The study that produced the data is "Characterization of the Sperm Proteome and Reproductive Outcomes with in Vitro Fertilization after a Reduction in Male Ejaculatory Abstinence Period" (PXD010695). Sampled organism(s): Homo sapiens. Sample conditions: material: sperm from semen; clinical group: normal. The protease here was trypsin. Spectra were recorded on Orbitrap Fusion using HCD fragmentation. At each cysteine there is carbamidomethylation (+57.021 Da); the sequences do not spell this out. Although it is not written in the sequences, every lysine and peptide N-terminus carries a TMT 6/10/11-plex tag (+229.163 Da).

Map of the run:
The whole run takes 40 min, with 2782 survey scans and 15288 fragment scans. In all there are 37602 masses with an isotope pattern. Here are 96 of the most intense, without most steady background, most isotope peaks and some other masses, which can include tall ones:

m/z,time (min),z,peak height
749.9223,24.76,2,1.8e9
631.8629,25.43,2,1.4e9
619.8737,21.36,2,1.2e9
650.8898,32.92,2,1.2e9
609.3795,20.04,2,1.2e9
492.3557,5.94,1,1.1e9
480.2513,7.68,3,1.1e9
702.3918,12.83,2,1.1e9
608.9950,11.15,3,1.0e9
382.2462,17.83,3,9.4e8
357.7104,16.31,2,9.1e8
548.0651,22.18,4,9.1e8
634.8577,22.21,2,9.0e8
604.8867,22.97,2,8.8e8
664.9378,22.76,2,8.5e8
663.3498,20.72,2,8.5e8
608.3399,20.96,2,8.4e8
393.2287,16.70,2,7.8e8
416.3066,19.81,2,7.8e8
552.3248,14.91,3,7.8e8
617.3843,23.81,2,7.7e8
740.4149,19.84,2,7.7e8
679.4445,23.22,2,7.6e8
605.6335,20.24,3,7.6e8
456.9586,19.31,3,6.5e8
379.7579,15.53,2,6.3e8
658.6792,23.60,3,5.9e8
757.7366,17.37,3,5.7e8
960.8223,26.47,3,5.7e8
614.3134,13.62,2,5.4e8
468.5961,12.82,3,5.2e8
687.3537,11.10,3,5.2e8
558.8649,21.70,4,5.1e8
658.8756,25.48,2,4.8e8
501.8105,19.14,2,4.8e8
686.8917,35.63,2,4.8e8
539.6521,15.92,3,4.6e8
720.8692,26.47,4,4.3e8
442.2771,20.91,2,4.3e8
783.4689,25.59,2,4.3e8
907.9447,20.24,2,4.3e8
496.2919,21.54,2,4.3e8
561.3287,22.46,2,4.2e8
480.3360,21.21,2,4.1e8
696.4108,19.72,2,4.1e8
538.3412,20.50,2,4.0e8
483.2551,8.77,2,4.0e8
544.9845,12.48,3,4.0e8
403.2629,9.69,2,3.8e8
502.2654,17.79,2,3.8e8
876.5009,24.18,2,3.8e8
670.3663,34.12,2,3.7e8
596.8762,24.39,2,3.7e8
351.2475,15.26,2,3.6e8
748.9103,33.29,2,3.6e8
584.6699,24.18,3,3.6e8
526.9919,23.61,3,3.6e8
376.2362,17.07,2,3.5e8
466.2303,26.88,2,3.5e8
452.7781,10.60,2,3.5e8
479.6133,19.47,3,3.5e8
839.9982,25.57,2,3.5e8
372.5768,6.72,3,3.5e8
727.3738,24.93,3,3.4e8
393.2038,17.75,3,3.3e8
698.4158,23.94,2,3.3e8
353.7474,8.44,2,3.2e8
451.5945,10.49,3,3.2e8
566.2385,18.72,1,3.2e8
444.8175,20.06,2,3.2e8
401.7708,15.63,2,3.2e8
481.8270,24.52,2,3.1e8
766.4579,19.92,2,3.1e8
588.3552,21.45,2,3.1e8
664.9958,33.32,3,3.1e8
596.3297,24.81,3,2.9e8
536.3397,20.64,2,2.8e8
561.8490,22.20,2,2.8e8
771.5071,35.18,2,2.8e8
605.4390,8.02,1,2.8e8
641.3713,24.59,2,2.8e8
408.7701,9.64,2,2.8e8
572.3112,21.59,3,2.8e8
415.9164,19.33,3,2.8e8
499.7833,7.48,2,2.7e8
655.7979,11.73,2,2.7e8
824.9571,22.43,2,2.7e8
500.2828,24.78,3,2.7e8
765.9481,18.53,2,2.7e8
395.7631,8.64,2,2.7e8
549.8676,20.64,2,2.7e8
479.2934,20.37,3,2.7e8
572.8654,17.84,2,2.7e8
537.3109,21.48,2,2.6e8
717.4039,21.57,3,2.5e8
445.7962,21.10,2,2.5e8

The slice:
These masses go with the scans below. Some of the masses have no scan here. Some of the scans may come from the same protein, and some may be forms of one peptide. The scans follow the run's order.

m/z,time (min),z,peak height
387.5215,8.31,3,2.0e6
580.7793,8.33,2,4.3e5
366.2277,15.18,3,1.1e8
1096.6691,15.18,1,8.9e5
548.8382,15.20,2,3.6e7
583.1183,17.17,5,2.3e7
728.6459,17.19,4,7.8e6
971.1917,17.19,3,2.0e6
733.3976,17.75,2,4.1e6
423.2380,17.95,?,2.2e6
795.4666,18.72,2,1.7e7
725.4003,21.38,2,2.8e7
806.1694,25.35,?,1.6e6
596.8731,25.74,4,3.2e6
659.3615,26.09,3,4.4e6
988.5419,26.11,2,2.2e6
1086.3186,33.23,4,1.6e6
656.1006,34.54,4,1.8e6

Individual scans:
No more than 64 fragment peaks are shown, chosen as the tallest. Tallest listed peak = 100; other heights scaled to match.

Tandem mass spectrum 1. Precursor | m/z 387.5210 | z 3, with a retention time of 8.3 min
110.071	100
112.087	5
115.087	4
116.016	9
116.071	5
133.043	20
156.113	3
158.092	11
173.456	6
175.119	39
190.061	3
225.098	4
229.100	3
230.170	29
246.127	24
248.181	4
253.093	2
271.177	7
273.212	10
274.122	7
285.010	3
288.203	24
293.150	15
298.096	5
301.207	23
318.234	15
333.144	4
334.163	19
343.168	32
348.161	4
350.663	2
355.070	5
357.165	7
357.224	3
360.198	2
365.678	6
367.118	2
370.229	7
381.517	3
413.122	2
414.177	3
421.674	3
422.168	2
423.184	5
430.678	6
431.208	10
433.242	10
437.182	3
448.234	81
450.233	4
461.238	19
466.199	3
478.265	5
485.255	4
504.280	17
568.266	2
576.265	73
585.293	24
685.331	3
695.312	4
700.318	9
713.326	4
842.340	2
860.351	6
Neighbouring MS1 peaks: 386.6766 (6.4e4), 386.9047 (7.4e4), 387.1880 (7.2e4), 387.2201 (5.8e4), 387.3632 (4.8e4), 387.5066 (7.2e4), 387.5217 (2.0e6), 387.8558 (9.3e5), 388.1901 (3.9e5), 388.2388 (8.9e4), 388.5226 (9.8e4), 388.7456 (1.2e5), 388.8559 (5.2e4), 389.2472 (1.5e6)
Candidate peptides:
1) ACDHCLR (secure, 99%)
From: Protein-lysine N-trimethyltransferase SMYD5 (SMYD5, Q6GMV2)
Matched peaks: 175.119 (y1), 288.203 (y2), 448.234 (y3), 585.293 (y4), 293.150 (y4++), 700.318 (y5), 350.663 (y5++), 860.351 (y6), 430.678 (y6++), 301.207 (b1), 461.238 (b2), 576.265 (b3), 713.326 (b4), 357.165 (b4++), 437.182 (b5++), 158.092 (y1-NH3), 271.177 (y2-NH3), 431.208 (y3-NH3), 568.266 (y4-NH3), 842.340 (y6-H2O), 421.674 (y6-H2O++), 422.168 (y6-NH3++), 695.312 (b4-H2O), 348.161 (b4-H2O++), 273.212 (a1), 433.242 (a2), 685.331 (a4), 381.517 (parent-H2O+++), 225.098 (internal-DH-CO), 246.127 (internal-CL-CO), 253.093 (internal-DH), 274.122 (internal-CL), 298.096 (internal-HC), 413.122 (internal-CDH), 110.071 (imm H), 112.087 (imm R-NH3), 133.043 (imm C(cam)), 230.170 (intact tag)

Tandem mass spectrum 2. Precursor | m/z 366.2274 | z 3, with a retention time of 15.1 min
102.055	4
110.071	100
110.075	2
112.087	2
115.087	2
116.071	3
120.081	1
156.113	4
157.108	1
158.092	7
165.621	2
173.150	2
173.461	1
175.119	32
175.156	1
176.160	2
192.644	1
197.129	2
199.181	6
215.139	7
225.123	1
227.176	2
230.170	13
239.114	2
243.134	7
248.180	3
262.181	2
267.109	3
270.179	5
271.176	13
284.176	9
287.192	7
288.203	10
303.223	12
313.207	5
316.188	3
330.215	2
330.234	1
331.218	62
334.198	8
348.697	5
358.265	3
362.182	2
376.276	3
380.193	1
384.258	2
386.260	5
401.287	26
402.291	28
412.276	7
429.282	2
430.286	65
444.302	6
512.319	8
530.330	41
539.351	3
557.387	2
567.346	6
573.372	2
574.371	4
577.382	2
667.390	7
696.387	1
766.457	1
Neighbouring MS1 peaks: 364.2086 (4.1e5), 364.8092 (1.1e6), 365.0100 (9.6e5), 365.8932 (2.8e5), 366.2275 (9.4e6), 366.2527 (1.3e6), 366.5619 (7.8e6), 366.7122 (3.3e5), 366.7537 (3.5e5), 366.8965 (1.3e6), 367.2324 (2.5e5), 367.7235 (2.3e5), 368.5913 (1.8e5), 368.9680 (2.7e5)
Candidate peptides:
1) TVHELIR (secure, 99%)
From: Profilin-3 (PFN3, P60673)
Matched peaks: 175.119 (y1), 288.203 (y2), 401.287 (y3), 530.330 (y4), 667.390 (y5), 334.198 (y5++), 766.457 (y6), 331.218 (b1), 430.286 (b2), 567.346 (b3), 284.176 (b3++), 696.387 (b4), 348.697 (b4++), 157.108 (y1-H2O), 158.092 (y1-NH3), 271.176 (y2-NH3), 384.258 (y3-NH3), 512.319 (y4-H2O), 412.276 (b2-H2O), 303.223 (a1), 402.291 (a2), 539.351 (a3), 199.181 (internal-LI-CO), 215.139 (internal-EL-CO), 225.123 (internal-EL-H2O), 227.176 (internal-LI), 239.114 (internal-HE-CO), 243.134 (internal-EL), 267.109 (internal-HE), 362.182 (internal-HEL-H2O), 380.193 (internal-HEL), 102.055 (imm E), 110.071 (imm H), 112.087 (imm R-NH3), 230.170 (intact tag)

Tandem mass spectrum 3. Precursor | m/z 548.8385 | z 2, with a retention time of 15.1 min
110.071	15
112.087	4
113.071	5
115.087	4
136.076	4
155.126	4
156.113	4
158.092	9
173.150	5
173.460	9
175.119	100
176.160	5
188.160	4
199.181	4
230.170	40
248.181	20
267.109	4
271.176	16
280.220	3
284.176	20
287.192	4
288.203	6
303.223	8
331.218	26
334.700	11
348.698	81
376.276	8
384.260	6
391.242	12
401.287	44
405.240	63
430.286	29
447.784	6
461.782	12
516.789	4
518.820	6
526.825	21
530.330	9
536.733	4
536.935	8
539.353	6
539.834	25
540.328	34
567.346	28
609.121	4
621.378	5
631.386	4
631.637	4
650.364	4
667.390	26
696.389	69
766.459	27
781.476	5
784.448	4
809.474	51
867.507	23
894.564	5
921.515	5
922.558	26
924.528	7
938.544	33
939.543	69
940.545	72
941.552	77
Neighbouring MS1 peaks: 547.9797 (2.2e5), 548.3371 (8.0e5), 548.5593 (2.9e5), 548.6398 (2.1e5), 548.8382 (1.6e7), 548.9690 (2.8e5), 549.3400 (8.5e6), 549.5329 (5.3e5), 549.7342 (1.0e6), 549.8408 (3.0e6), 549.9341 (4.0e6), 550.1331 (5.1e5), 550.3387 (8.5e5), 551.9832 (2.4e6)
The same neutral mass as scan 2, in a different charge state and at about the same time. The peaks in common include that scan's b4, b4++, y1, y2, y3, y4, y5 and y6.
Candidate peptides:
1) TVHELIR (secure, 99%)
From: Profilin-3 (PFN3, P60673)
Matched peaks: 175.119 (y1), 288.203 (y2), 401.287 (y3), 530.330 (y4), 667.390 (y5), 766.459 (y6), 331.218 (b1), 430.286 (b2), 567.346 (b3), 696.389 (b4), 348.698 (b4++), 809.474 (b5), 405.240 (b5++), 922.558 (b6), 461.782 (b6++), 158.092 (y1-NH3), 271.176 (y2-NH3), 384.260 (y3-NH3), 650.364 (y5-NH3), 303.223 (a1), 539.353 (a3), 781.476 (a5), 894.564 (a6), 539.834 (parent-H2O++), 540.328 (parent-NH3++), 267.109 (internal-HE), 110.071 (imm H), 112.087 (imm R-NH3), 230.170 (intact tag)

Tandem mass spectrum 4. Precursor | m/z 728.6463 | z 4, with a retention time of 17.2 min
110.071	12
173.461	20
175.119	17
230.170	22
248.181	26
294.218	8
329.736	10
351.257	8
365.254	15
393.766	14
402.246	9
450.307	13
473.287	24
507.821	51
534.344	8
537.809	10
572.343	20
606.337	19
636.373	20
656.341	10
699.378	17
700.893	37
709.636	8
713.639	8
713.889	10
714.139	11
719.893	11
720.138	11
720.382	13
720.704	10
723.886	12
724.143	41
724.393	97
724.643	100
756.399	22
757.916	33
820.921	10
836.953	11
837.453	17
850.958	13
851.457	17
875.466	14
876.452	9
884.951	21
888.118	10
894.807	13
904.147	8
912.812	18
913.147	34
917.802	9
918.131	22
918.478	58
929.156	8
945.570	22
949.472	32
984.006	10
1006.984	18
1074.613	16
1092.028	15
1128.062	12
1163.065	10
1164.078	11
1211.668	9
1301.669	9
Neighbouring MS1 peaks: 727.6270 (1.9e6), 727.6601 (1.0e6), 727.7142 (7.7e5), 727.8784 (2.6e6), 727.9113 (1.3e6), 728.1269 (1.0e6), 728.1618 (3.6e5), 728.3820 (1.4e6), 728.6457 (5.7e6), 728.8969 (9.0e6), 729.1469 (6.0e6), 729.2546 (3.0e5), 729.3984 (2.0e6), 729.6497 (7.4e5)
Candidate peptides:
1) KAAGIDEQENWHEGKENIR (secure, 99%)
From: Cytosol aminopeptidase (LAP3, P28838)
Matched peaks: 175.119 (y1), 402.246 (y3), 945.570 (y6), 473.287 (y6++), 1074.613 (y7), 537.809 (y7++), 1211.668 (y8), 606.337 (y8++), 699.378 (y9++), 756.399 (y10++), 820.921 (y11++), 884.951 (y12++), 949.472 (y13++), 1006.984 (y14++), 1092.028 (y16++), 1163.065 (y18++), 294.218 (b1++), 329.736 (b2++), 365.254 (b3++), 393.766 (b4++), 450.307 (b5++), 507.821 (b6++), 572.343 (b7++), 636.373 (b8++), 700.893 (b9++), 757.916 (b10++), 850.958 (b11++), 984.006 (b13++), 656.341 (b13+++), 837.453 (b16+++), 875.466 (b17+++), 913.147 (b18+++), 724.143 (parent-H2O++++), 724.393 (parent-NH3++++), 110.071 (imm H), 230.170 (intact tag), 724.643 (parent-NH3++++ M+1), 851.457 (b11++ M+1)

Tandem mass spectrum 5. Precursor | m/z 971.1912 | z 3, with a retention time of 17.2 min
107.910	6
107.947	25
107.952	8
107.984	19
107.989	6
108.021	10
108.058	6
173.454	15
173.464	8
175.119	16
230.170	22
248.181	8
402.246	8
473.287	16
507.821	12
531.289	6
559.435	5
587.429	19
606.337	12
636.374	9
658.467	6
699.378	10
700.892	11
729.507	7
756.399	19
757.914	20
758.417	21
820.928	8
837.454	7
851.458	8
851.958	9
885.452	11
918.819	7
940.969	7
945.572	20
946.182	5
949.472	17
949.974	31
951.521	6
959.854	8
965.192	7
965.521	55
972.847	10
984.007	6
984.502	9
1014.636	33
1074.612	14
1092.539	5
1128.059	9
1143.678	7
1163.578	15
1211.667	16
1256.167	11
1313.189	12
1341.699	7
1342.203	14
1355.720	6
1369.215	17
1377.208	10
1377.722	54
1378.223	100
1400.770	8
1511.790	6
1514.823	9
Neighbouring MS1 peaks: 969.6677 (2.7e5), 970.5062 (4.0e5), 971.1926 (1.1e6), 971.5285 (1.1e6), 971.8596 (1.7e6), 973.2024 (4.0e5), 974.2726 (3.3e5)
The same neutral mass as scan 4, at another charge and at about the same time. Shared peaks include scan 4's y6++, y7, y8, y8++, y9++, y10++, y11++ and y13++.
Candidate peptides:
1) KAAGIDEQENWHEGKENIR (secure, 99%)
From: Cytosol aminopeptidase (LAP3, P28838)
Matched peaks: 175.119 (y1), 402.246 (y3), 531.289 (y4), 945.572 (y6), 473.287 (y6++), 1074.612 (y7), 1211.667 (y8), 606.337 (y8++), 699.378 (y9++), 1511.790 (y10), 756.399 (y10++), 820.928 (y11++), 949.472 (y13++), 587.429 (b1), 658.467 (b2), 729.507 (b3), 1014.636 (b6), 507.821 (b6++), 1143.678 (b7), 636.374 (b8++), 1400.770 (b9), 700.892 (b9++), 1514.823 (b10), 757.914 (b10++), 984.007 (b13++), 559.435 (a1), 965.192 (parent-H2O+++), 965.521 (parent-NH3+++), 230.170 (intact tag), 758.417 (b10++ M+1), 949.974 (y13++ M+1), 984.502 (b13++ M+1)

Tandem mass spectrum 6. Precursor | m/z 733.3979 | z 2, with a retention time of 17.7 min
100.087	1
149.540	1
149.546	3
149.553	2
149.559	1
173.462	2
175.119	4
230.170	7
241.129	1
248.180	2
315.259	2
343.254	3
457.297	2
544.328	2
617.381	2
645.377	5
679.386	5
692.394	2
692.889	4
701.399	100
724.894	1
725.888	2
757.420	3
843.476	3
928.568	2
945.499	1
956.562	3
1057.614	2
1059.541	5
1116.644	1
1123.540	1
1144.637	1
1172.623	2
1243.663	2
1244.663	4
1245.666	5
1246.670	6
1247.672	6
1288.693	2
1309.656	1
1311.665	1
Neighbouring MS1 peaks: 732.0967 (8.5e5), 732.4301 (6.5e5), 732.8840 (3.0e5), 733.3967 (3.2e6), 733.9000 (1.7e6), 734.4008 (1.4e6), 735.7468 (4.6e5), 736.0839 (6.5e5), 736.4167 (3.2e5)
Candidate peptides:
1) LNSTPTITSM(+15.99)R (probable, 90%)
From: Cilia- and flagella-associated protein 276 (CFAP276, Q5T5A4)
Matched peaks: 175.119 (y1), 1123.540 (y10), 343.254 (b1), 457.297 (b2), 544.328 (b3), 645.377 (b4), 843.476 (b6), 956.562 (b7), 1057.614 (b8), 1144.637 (b9), 757.420 (y7-CH4SO), 945.499 (y9-CH4SO), 1059.541 (y10-CH4SO), 315.259 (a1), 617.381 (a4), 928.568 (a7), 1116.644 (a9), 701.399 (parent-CH4SO++), 230.170 (intact tag)

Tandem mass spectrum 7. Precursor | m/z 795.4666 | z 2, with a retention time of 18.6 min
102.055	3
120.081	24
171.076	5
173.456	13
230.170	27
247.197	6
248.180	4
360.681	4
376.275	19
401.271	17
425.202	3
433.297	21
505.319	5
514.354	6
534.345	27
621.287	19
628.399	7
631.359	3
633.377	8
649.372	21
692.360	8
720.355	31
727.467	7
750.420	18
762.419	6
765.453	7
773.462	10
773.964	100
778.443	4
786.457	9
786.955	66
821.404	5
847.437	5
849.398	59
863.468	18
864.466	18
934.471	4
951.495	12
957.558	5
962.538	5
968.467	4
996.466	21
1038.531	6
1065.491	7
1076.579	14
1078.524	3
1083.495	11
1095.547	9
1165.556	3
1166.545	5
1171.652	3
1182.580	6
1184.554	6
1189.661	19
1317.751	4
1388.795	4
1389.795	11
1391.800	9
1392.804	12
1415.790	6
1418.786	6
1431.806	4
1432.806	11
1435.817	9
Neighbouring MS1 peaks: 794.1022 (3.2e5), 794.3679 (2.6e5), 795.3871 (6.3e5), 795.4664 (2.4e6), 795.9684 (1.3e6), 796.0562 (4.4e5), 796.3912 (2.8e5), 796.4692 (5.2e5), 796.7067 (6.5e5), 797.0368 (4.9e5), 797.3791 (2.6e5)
Candidate peptides:
1) RVTELEQEK (uncertain, 55%)
From: Unconventional myosin-Va (MYO5A, Q9Y4I1), if the peptide is right
Matched peaks: 376.275 (y1), 505.319 (y2), 633.377 (y3), 762.419 (y4), 957.558 (b6), 786.457 (parent-H2O++), 786.955 (parent-NH3++), 102.055 (imm E), 230.170 (intact tag)

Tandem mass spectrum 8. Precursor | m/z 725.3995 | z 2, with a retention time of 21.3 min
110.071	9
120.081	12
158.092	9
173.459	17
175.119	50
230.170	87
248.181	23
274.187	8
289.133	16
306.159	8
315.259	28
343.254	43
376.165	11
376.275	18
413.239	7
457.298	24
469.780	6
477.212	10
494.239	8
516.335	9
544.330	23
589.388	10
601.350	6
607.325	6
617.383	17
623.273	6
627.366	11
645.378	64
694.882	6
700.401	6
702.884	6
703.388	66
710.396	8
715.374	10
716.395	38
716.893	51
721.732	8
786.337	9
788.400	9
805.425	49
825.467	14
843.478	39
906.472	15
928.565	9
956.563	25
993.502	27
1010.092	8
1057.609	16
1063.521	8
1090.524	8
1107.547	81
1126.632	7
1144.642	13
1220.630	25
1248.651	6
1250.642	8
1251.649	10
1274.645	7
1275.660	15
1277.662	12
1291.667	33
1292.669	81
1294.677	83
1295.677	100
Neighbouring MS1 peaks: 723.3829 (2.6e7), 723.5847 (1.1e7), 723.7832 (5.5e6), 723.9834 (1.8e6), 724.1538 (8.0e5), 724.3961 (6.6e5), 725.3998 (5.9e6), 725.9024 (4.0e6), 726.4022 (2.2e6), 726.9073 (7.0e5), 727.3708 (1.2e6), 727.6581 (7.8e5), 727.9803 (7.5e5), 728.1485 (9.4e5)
Compared with scan 6, the neutral mass is about 16.00 Da lighter. The peaks in common include scan 6's b2, b3, b4, b6, b7, b8, b9 and y1. Moved by the same mass: scan 6's y10 to 1107.547.
Candidate peptides:
1) LNSTPTITSMR (secure, 99%)
From: Cilia- and flagella-associated protein 276 (CFAP276, Q5T5A4)
Matched peaks: 175.119 (y1), 306.159 (y2), 494.239 (y4), 607.325 (y5), 805.425 (y7), 906.472 (y8), 993.502 (y9), 1107.547 (y10), 343.254 (b1), 457.298 (b2), 544.330 (b3), 645.378 (b4), 843.478 (b6), 956.563 (b7), 1057.609 (b8), 1144.642 (b9), 158.092 (y1-NH3), 289.133 (y2-NH3), 376.165 (y3-NH3), 477.212 (y4-NH3), 788.400 (y7-NH3), 1090.524 (y10-NH3), 627.366 (b4-H2O), 825.467 (b6-H2O), 1126.632 (b9-H2O), 315.259 (a1), 516.335 (a3), 617.383 (a4), 928.565 (a7), 716.395 (parent-H2O++), 716.893 (parent-NH3++), 413.239 (internal-TPTI), 230.170 (intact tag)

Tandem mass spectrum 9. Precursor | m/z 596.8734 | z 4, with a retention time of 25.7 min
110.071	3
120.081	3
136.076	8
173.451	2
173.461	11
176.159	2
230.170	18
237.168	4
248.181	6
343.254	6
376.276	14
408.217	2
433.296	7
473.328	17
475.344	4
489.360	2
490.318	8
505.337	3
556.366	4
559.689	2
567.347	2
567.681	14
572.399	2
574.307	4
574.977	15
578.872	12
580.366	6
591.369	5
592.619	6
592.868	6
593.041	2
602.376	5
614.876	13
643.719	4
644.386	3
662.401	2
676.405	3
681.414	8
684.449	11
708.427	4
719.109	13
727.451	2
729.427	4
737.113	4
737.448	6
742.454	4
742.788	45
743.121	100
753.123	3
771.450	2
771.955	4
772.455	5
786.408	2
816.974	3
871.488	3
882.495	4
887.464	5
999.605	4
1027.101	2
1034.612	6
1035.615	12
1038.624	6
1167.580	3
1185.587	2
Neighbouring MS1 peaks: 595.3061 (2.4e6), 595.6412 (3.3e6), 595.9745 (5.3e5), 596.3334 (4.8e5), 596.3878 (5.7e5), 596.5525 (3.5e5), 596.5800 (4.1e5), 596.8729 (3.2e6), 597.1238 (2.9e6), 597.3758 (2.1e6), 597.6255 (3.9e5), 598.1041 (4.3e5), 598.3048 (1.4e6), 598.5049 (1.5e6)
Candidate peptides:
1) LILDKDKYQFGK (secure, 99%)
From: Unconventional myosin-Va (MYO5A, Q9Y4I1)
Matched peaks: 376.276 (y1), 433.296 (y2), 580.366 (y3), 708.427 (y4), 871.488 (y5), 614.876 (y6++), 567.681 (y8+++), 643.719 (y10+++), 681.414 (y11+++), 343.254 (b1), 684.449 (b4), 578.872 (b6++), 505.337 (b7+++), 559.689 (b8+++), 602.376 (b9+++), 592.619 (parent-NH3++++), 120.081 (imm F), 136.076 (imm Y), 230.170 (intact tag), 592.868 (parent-NH3++++ M+1)
Likely interfering peptide: INVYYNEATGGK/3 at m/z 596.33, with 490.318 (y3), 556.366 (b3), 591.369 (y4), 662.401 (y5), 882.495 (b5)

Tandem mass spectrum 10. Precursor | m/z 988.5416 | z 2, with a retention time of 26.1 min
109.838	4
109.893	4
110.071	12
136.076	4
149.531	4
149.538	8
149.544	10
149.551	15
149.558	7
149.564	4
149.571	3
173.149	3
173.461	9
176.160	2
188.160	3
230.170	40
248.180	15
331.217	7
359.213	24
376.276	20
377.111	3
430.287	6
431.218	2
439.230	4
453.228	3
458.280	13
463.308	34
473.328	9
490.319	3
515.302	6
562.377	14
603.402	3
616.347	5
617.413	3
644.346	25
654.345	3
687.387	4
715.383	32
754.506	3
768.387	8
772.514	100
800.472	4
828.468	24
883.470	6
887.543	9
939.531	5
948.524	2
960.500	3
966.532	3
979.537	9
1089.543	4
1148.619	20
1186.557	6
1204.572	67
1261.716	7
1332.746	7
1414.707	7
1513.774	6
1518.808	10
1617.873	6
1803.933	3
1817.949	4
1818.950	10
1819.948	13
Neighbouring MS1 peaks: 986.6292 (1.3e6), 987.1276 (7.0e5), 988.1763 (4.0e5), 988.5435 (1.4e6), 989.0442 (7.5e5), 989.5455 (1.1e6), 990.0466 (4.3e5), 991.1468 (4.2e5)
Candidate peptides:
1) EVGEAICTDPLVSK (secure, 99%)
From: Succinate-semialdehyde dehydrogenase, mitochondrial (ALDH5A1, P51649)
Matched peaks: 376.276 (y1), 463.308 (y2), 562.377 (y3), 772.514 (y5), 887.543 (y6), 1148.619 (y8), 1332.746 (y10), 1518.808 (y12), 1617.873 (y13), 359.213 (b1), 458.280 (b2), 515.302 (b3), 644.346 (b4), 715.383 (b5), 828.468 (b6), 1089.543 (b8), 1204.572 (b9), 1414.707 (b11), 1513.774 (b12), 754.506 (y5-H2O), 1186.557 (b9-H2O), 331.217 (a1), 430.287 (a2), 616.347 (a4), 687.387 (a5), 800.472 (a6), 979.537 (parent-H2O++), 377.111 (internal-CTD), 230.170 (intact tag)

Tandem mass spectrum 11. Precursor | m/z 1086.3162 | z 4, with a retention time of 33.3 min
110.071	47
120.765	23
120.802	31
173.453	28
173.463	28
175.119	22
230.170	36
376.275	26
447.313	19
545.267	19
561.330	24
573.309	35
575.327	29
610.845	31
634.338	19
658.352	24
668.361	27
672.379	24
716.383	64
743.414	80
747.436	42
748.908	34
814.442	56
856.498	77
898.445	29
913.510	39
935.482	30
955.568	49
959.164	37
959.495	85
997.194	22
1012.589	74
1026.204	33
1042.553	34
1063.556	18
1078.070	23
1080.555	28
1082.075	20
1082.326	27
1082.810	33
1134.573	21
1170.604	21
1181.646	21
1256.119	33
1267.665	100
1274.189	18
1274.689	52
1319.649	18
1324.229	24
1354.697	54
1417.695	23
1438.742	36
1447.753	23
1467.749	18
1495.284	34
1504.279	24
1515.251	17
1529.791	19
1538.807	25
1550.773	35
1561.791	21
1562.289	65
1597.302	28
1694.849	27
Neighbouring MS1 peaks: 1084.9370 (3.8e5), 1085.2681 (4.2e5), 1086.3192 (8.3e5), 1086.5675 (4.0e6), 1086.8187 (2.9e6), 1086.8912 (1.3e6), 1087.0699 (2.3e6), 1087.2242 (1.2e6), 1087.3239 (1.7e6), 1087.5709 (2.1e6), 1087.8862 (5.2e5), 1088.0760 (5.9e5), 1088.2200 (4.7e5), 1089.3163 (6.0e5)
Candidate peptides:
1) IDDVAIVGHADNSCVWASRPGGLLAAISPQEVGVLTGPDR (secure, 99%)
From: Profilin-3 (PFN3, P60673)
Matched peaks: 175.119 (y1), 545.267 (y5), 658.352 (y6), 814.442 (y8), 913.510 (y9), 1042.553 (y10), 1170.604 (y11), 1267.665 (y12), 634.338 (y12++), 1354.697 (y13), 1538.807 (y15), 1274.189 (y25++), 1504.279 (y29++), 1561.791 (y30++), 1597.302 (y31++), 573.309 (b3), 672.379 (b4), 743.414 (b5), 856.498 (b6), 955.568 (b7), 1012.589 (b8), 575.327 (b9++), 610.845 (b10++), 668.361 (b11++), 898.445 (b15++), 935.482 (b25+++), 959.164 (b26+++), 1438.742 (y28-NH3++), 1495.284 (y29-H2O++), 716.383 (b12-H2O++), 1529.791 (b28-NH3++), 110.071 (imm H), 230.170 (intact tag), 959.495 (b26+++ M+1), 1274.689 (y25++ M+1), 1562.289 (y30++ M+1)

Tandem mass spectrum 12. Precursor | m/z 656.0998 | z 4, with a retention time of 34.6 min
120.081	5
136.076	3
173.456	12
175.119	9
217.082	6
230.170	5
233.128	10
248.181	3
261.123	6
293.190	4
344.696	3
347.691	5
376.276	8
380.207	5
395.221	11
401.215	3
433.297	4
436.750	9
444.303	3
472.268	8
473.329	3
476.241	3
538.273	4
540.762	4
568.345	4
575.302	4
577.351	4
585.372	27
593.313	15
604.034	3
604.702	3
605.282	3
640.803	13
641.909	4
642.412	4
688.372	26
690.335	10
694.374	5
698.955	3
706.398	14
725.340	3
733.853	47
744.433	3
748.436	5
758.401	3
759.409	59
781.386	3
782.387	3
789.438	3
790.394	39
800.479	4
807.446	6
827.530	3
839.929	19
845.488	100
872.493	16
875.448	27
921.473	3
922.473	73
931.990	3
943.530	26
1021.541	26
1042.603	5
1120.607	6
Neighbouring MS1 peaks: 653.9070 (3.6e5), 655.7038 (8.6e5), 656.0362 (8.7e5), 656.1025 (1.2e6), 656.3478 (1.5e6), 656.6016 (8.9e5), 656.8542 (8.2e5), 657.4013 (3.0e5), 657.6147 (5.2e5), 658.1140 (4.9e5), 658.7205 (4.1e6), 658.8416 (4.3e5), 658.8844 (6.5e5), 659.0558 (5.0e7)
Candidate peptides:
1) TIEDAIAVLSVAEEAADRHPER (secure, 99%)
From: Coiled-coil domain-containing protein 124 (CCDC124, Q96CT7)
Matched peaks: 175.119 (y1), 401.215 (y3), 538.273 (y4), 694.374 (y5), 347.691 (y5++), 476.241 (y8++), 540.762 (y9++), 605.282 (y10++), 640.803 (y11++), 690.335 (y12++), 733.853 (y13++), 790.394 (y14++), 839.929 (y15++), 875.448 (y16++), 931.990 (y17++), 444.303 (b2), 688.372 (b4), 759.409 (b5), 872.493 (b6), 943.530 (b7), 1042.603 (b8), 725.340 (y13-NH3++), 781.386 (y14-H2O++), 230.170 (intact tag)

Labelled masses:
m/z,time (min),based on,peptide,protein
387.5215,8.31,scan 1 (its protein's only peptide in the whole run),ACDHCLR,SMYD5 (rests on one peptide)
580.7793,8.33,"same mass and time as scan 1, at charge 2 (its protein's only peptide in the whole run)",ACDHCLR,SMYD5 (rests on one peptide)
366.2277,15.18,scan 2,TVHELIR,PFN3
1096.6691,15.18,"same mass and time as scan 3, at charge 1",TVHELIR,PFN3
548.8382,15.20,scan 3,TVHELIR,PFN3
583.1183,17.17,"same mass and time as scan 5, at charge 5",KAAGIDEQENWHEGKENIR,LAP3
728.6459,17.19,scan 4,KAAGIDEQENWHEGKENIR,LAP3
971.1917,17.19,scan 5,KAAGIDEQENWHEGKENIR,LAP3
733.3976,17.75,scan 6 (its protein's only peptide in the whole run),LNSTPTITSM(+15.99)R,CFAP276 (rests on one peptide)
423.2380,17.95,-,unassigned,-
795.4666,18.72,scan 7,RVTELEQEK (uncertain),"MYO5A, if the peptide is right"
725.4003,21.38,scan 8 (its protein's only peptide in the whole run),LNSTPTITSMR,CFAP276 (rests on one peptide)
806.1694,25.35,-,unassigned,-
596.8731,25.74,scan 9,LILDKDKYQFGK,MYO5A
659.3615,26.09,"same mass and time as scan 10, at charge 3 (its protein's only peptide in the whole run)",EVGEAICTDPLVSK,ALDH5A1 (rests on one peptide)
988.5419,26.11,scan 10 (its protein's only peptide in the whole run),EVGEAICTDPLVSK,ALDH5A1 (rests on one peptide)
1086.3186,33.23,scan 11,IDDVAIVGHADNSCVWASRPGGLLAAISPQEVGVLTGPDR,PFN3
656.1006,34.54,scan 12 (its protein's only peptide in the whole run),TIEDAIAVLSVAEEAADRHPER,CCDC124 (rests on one peptide)

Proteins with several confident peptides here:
- Scans 2, 3 and 11: 2 peptides of Profilin-3 (PFN3, P60673). These scans cover residues 17-56 and 124-130 of its 137 residues.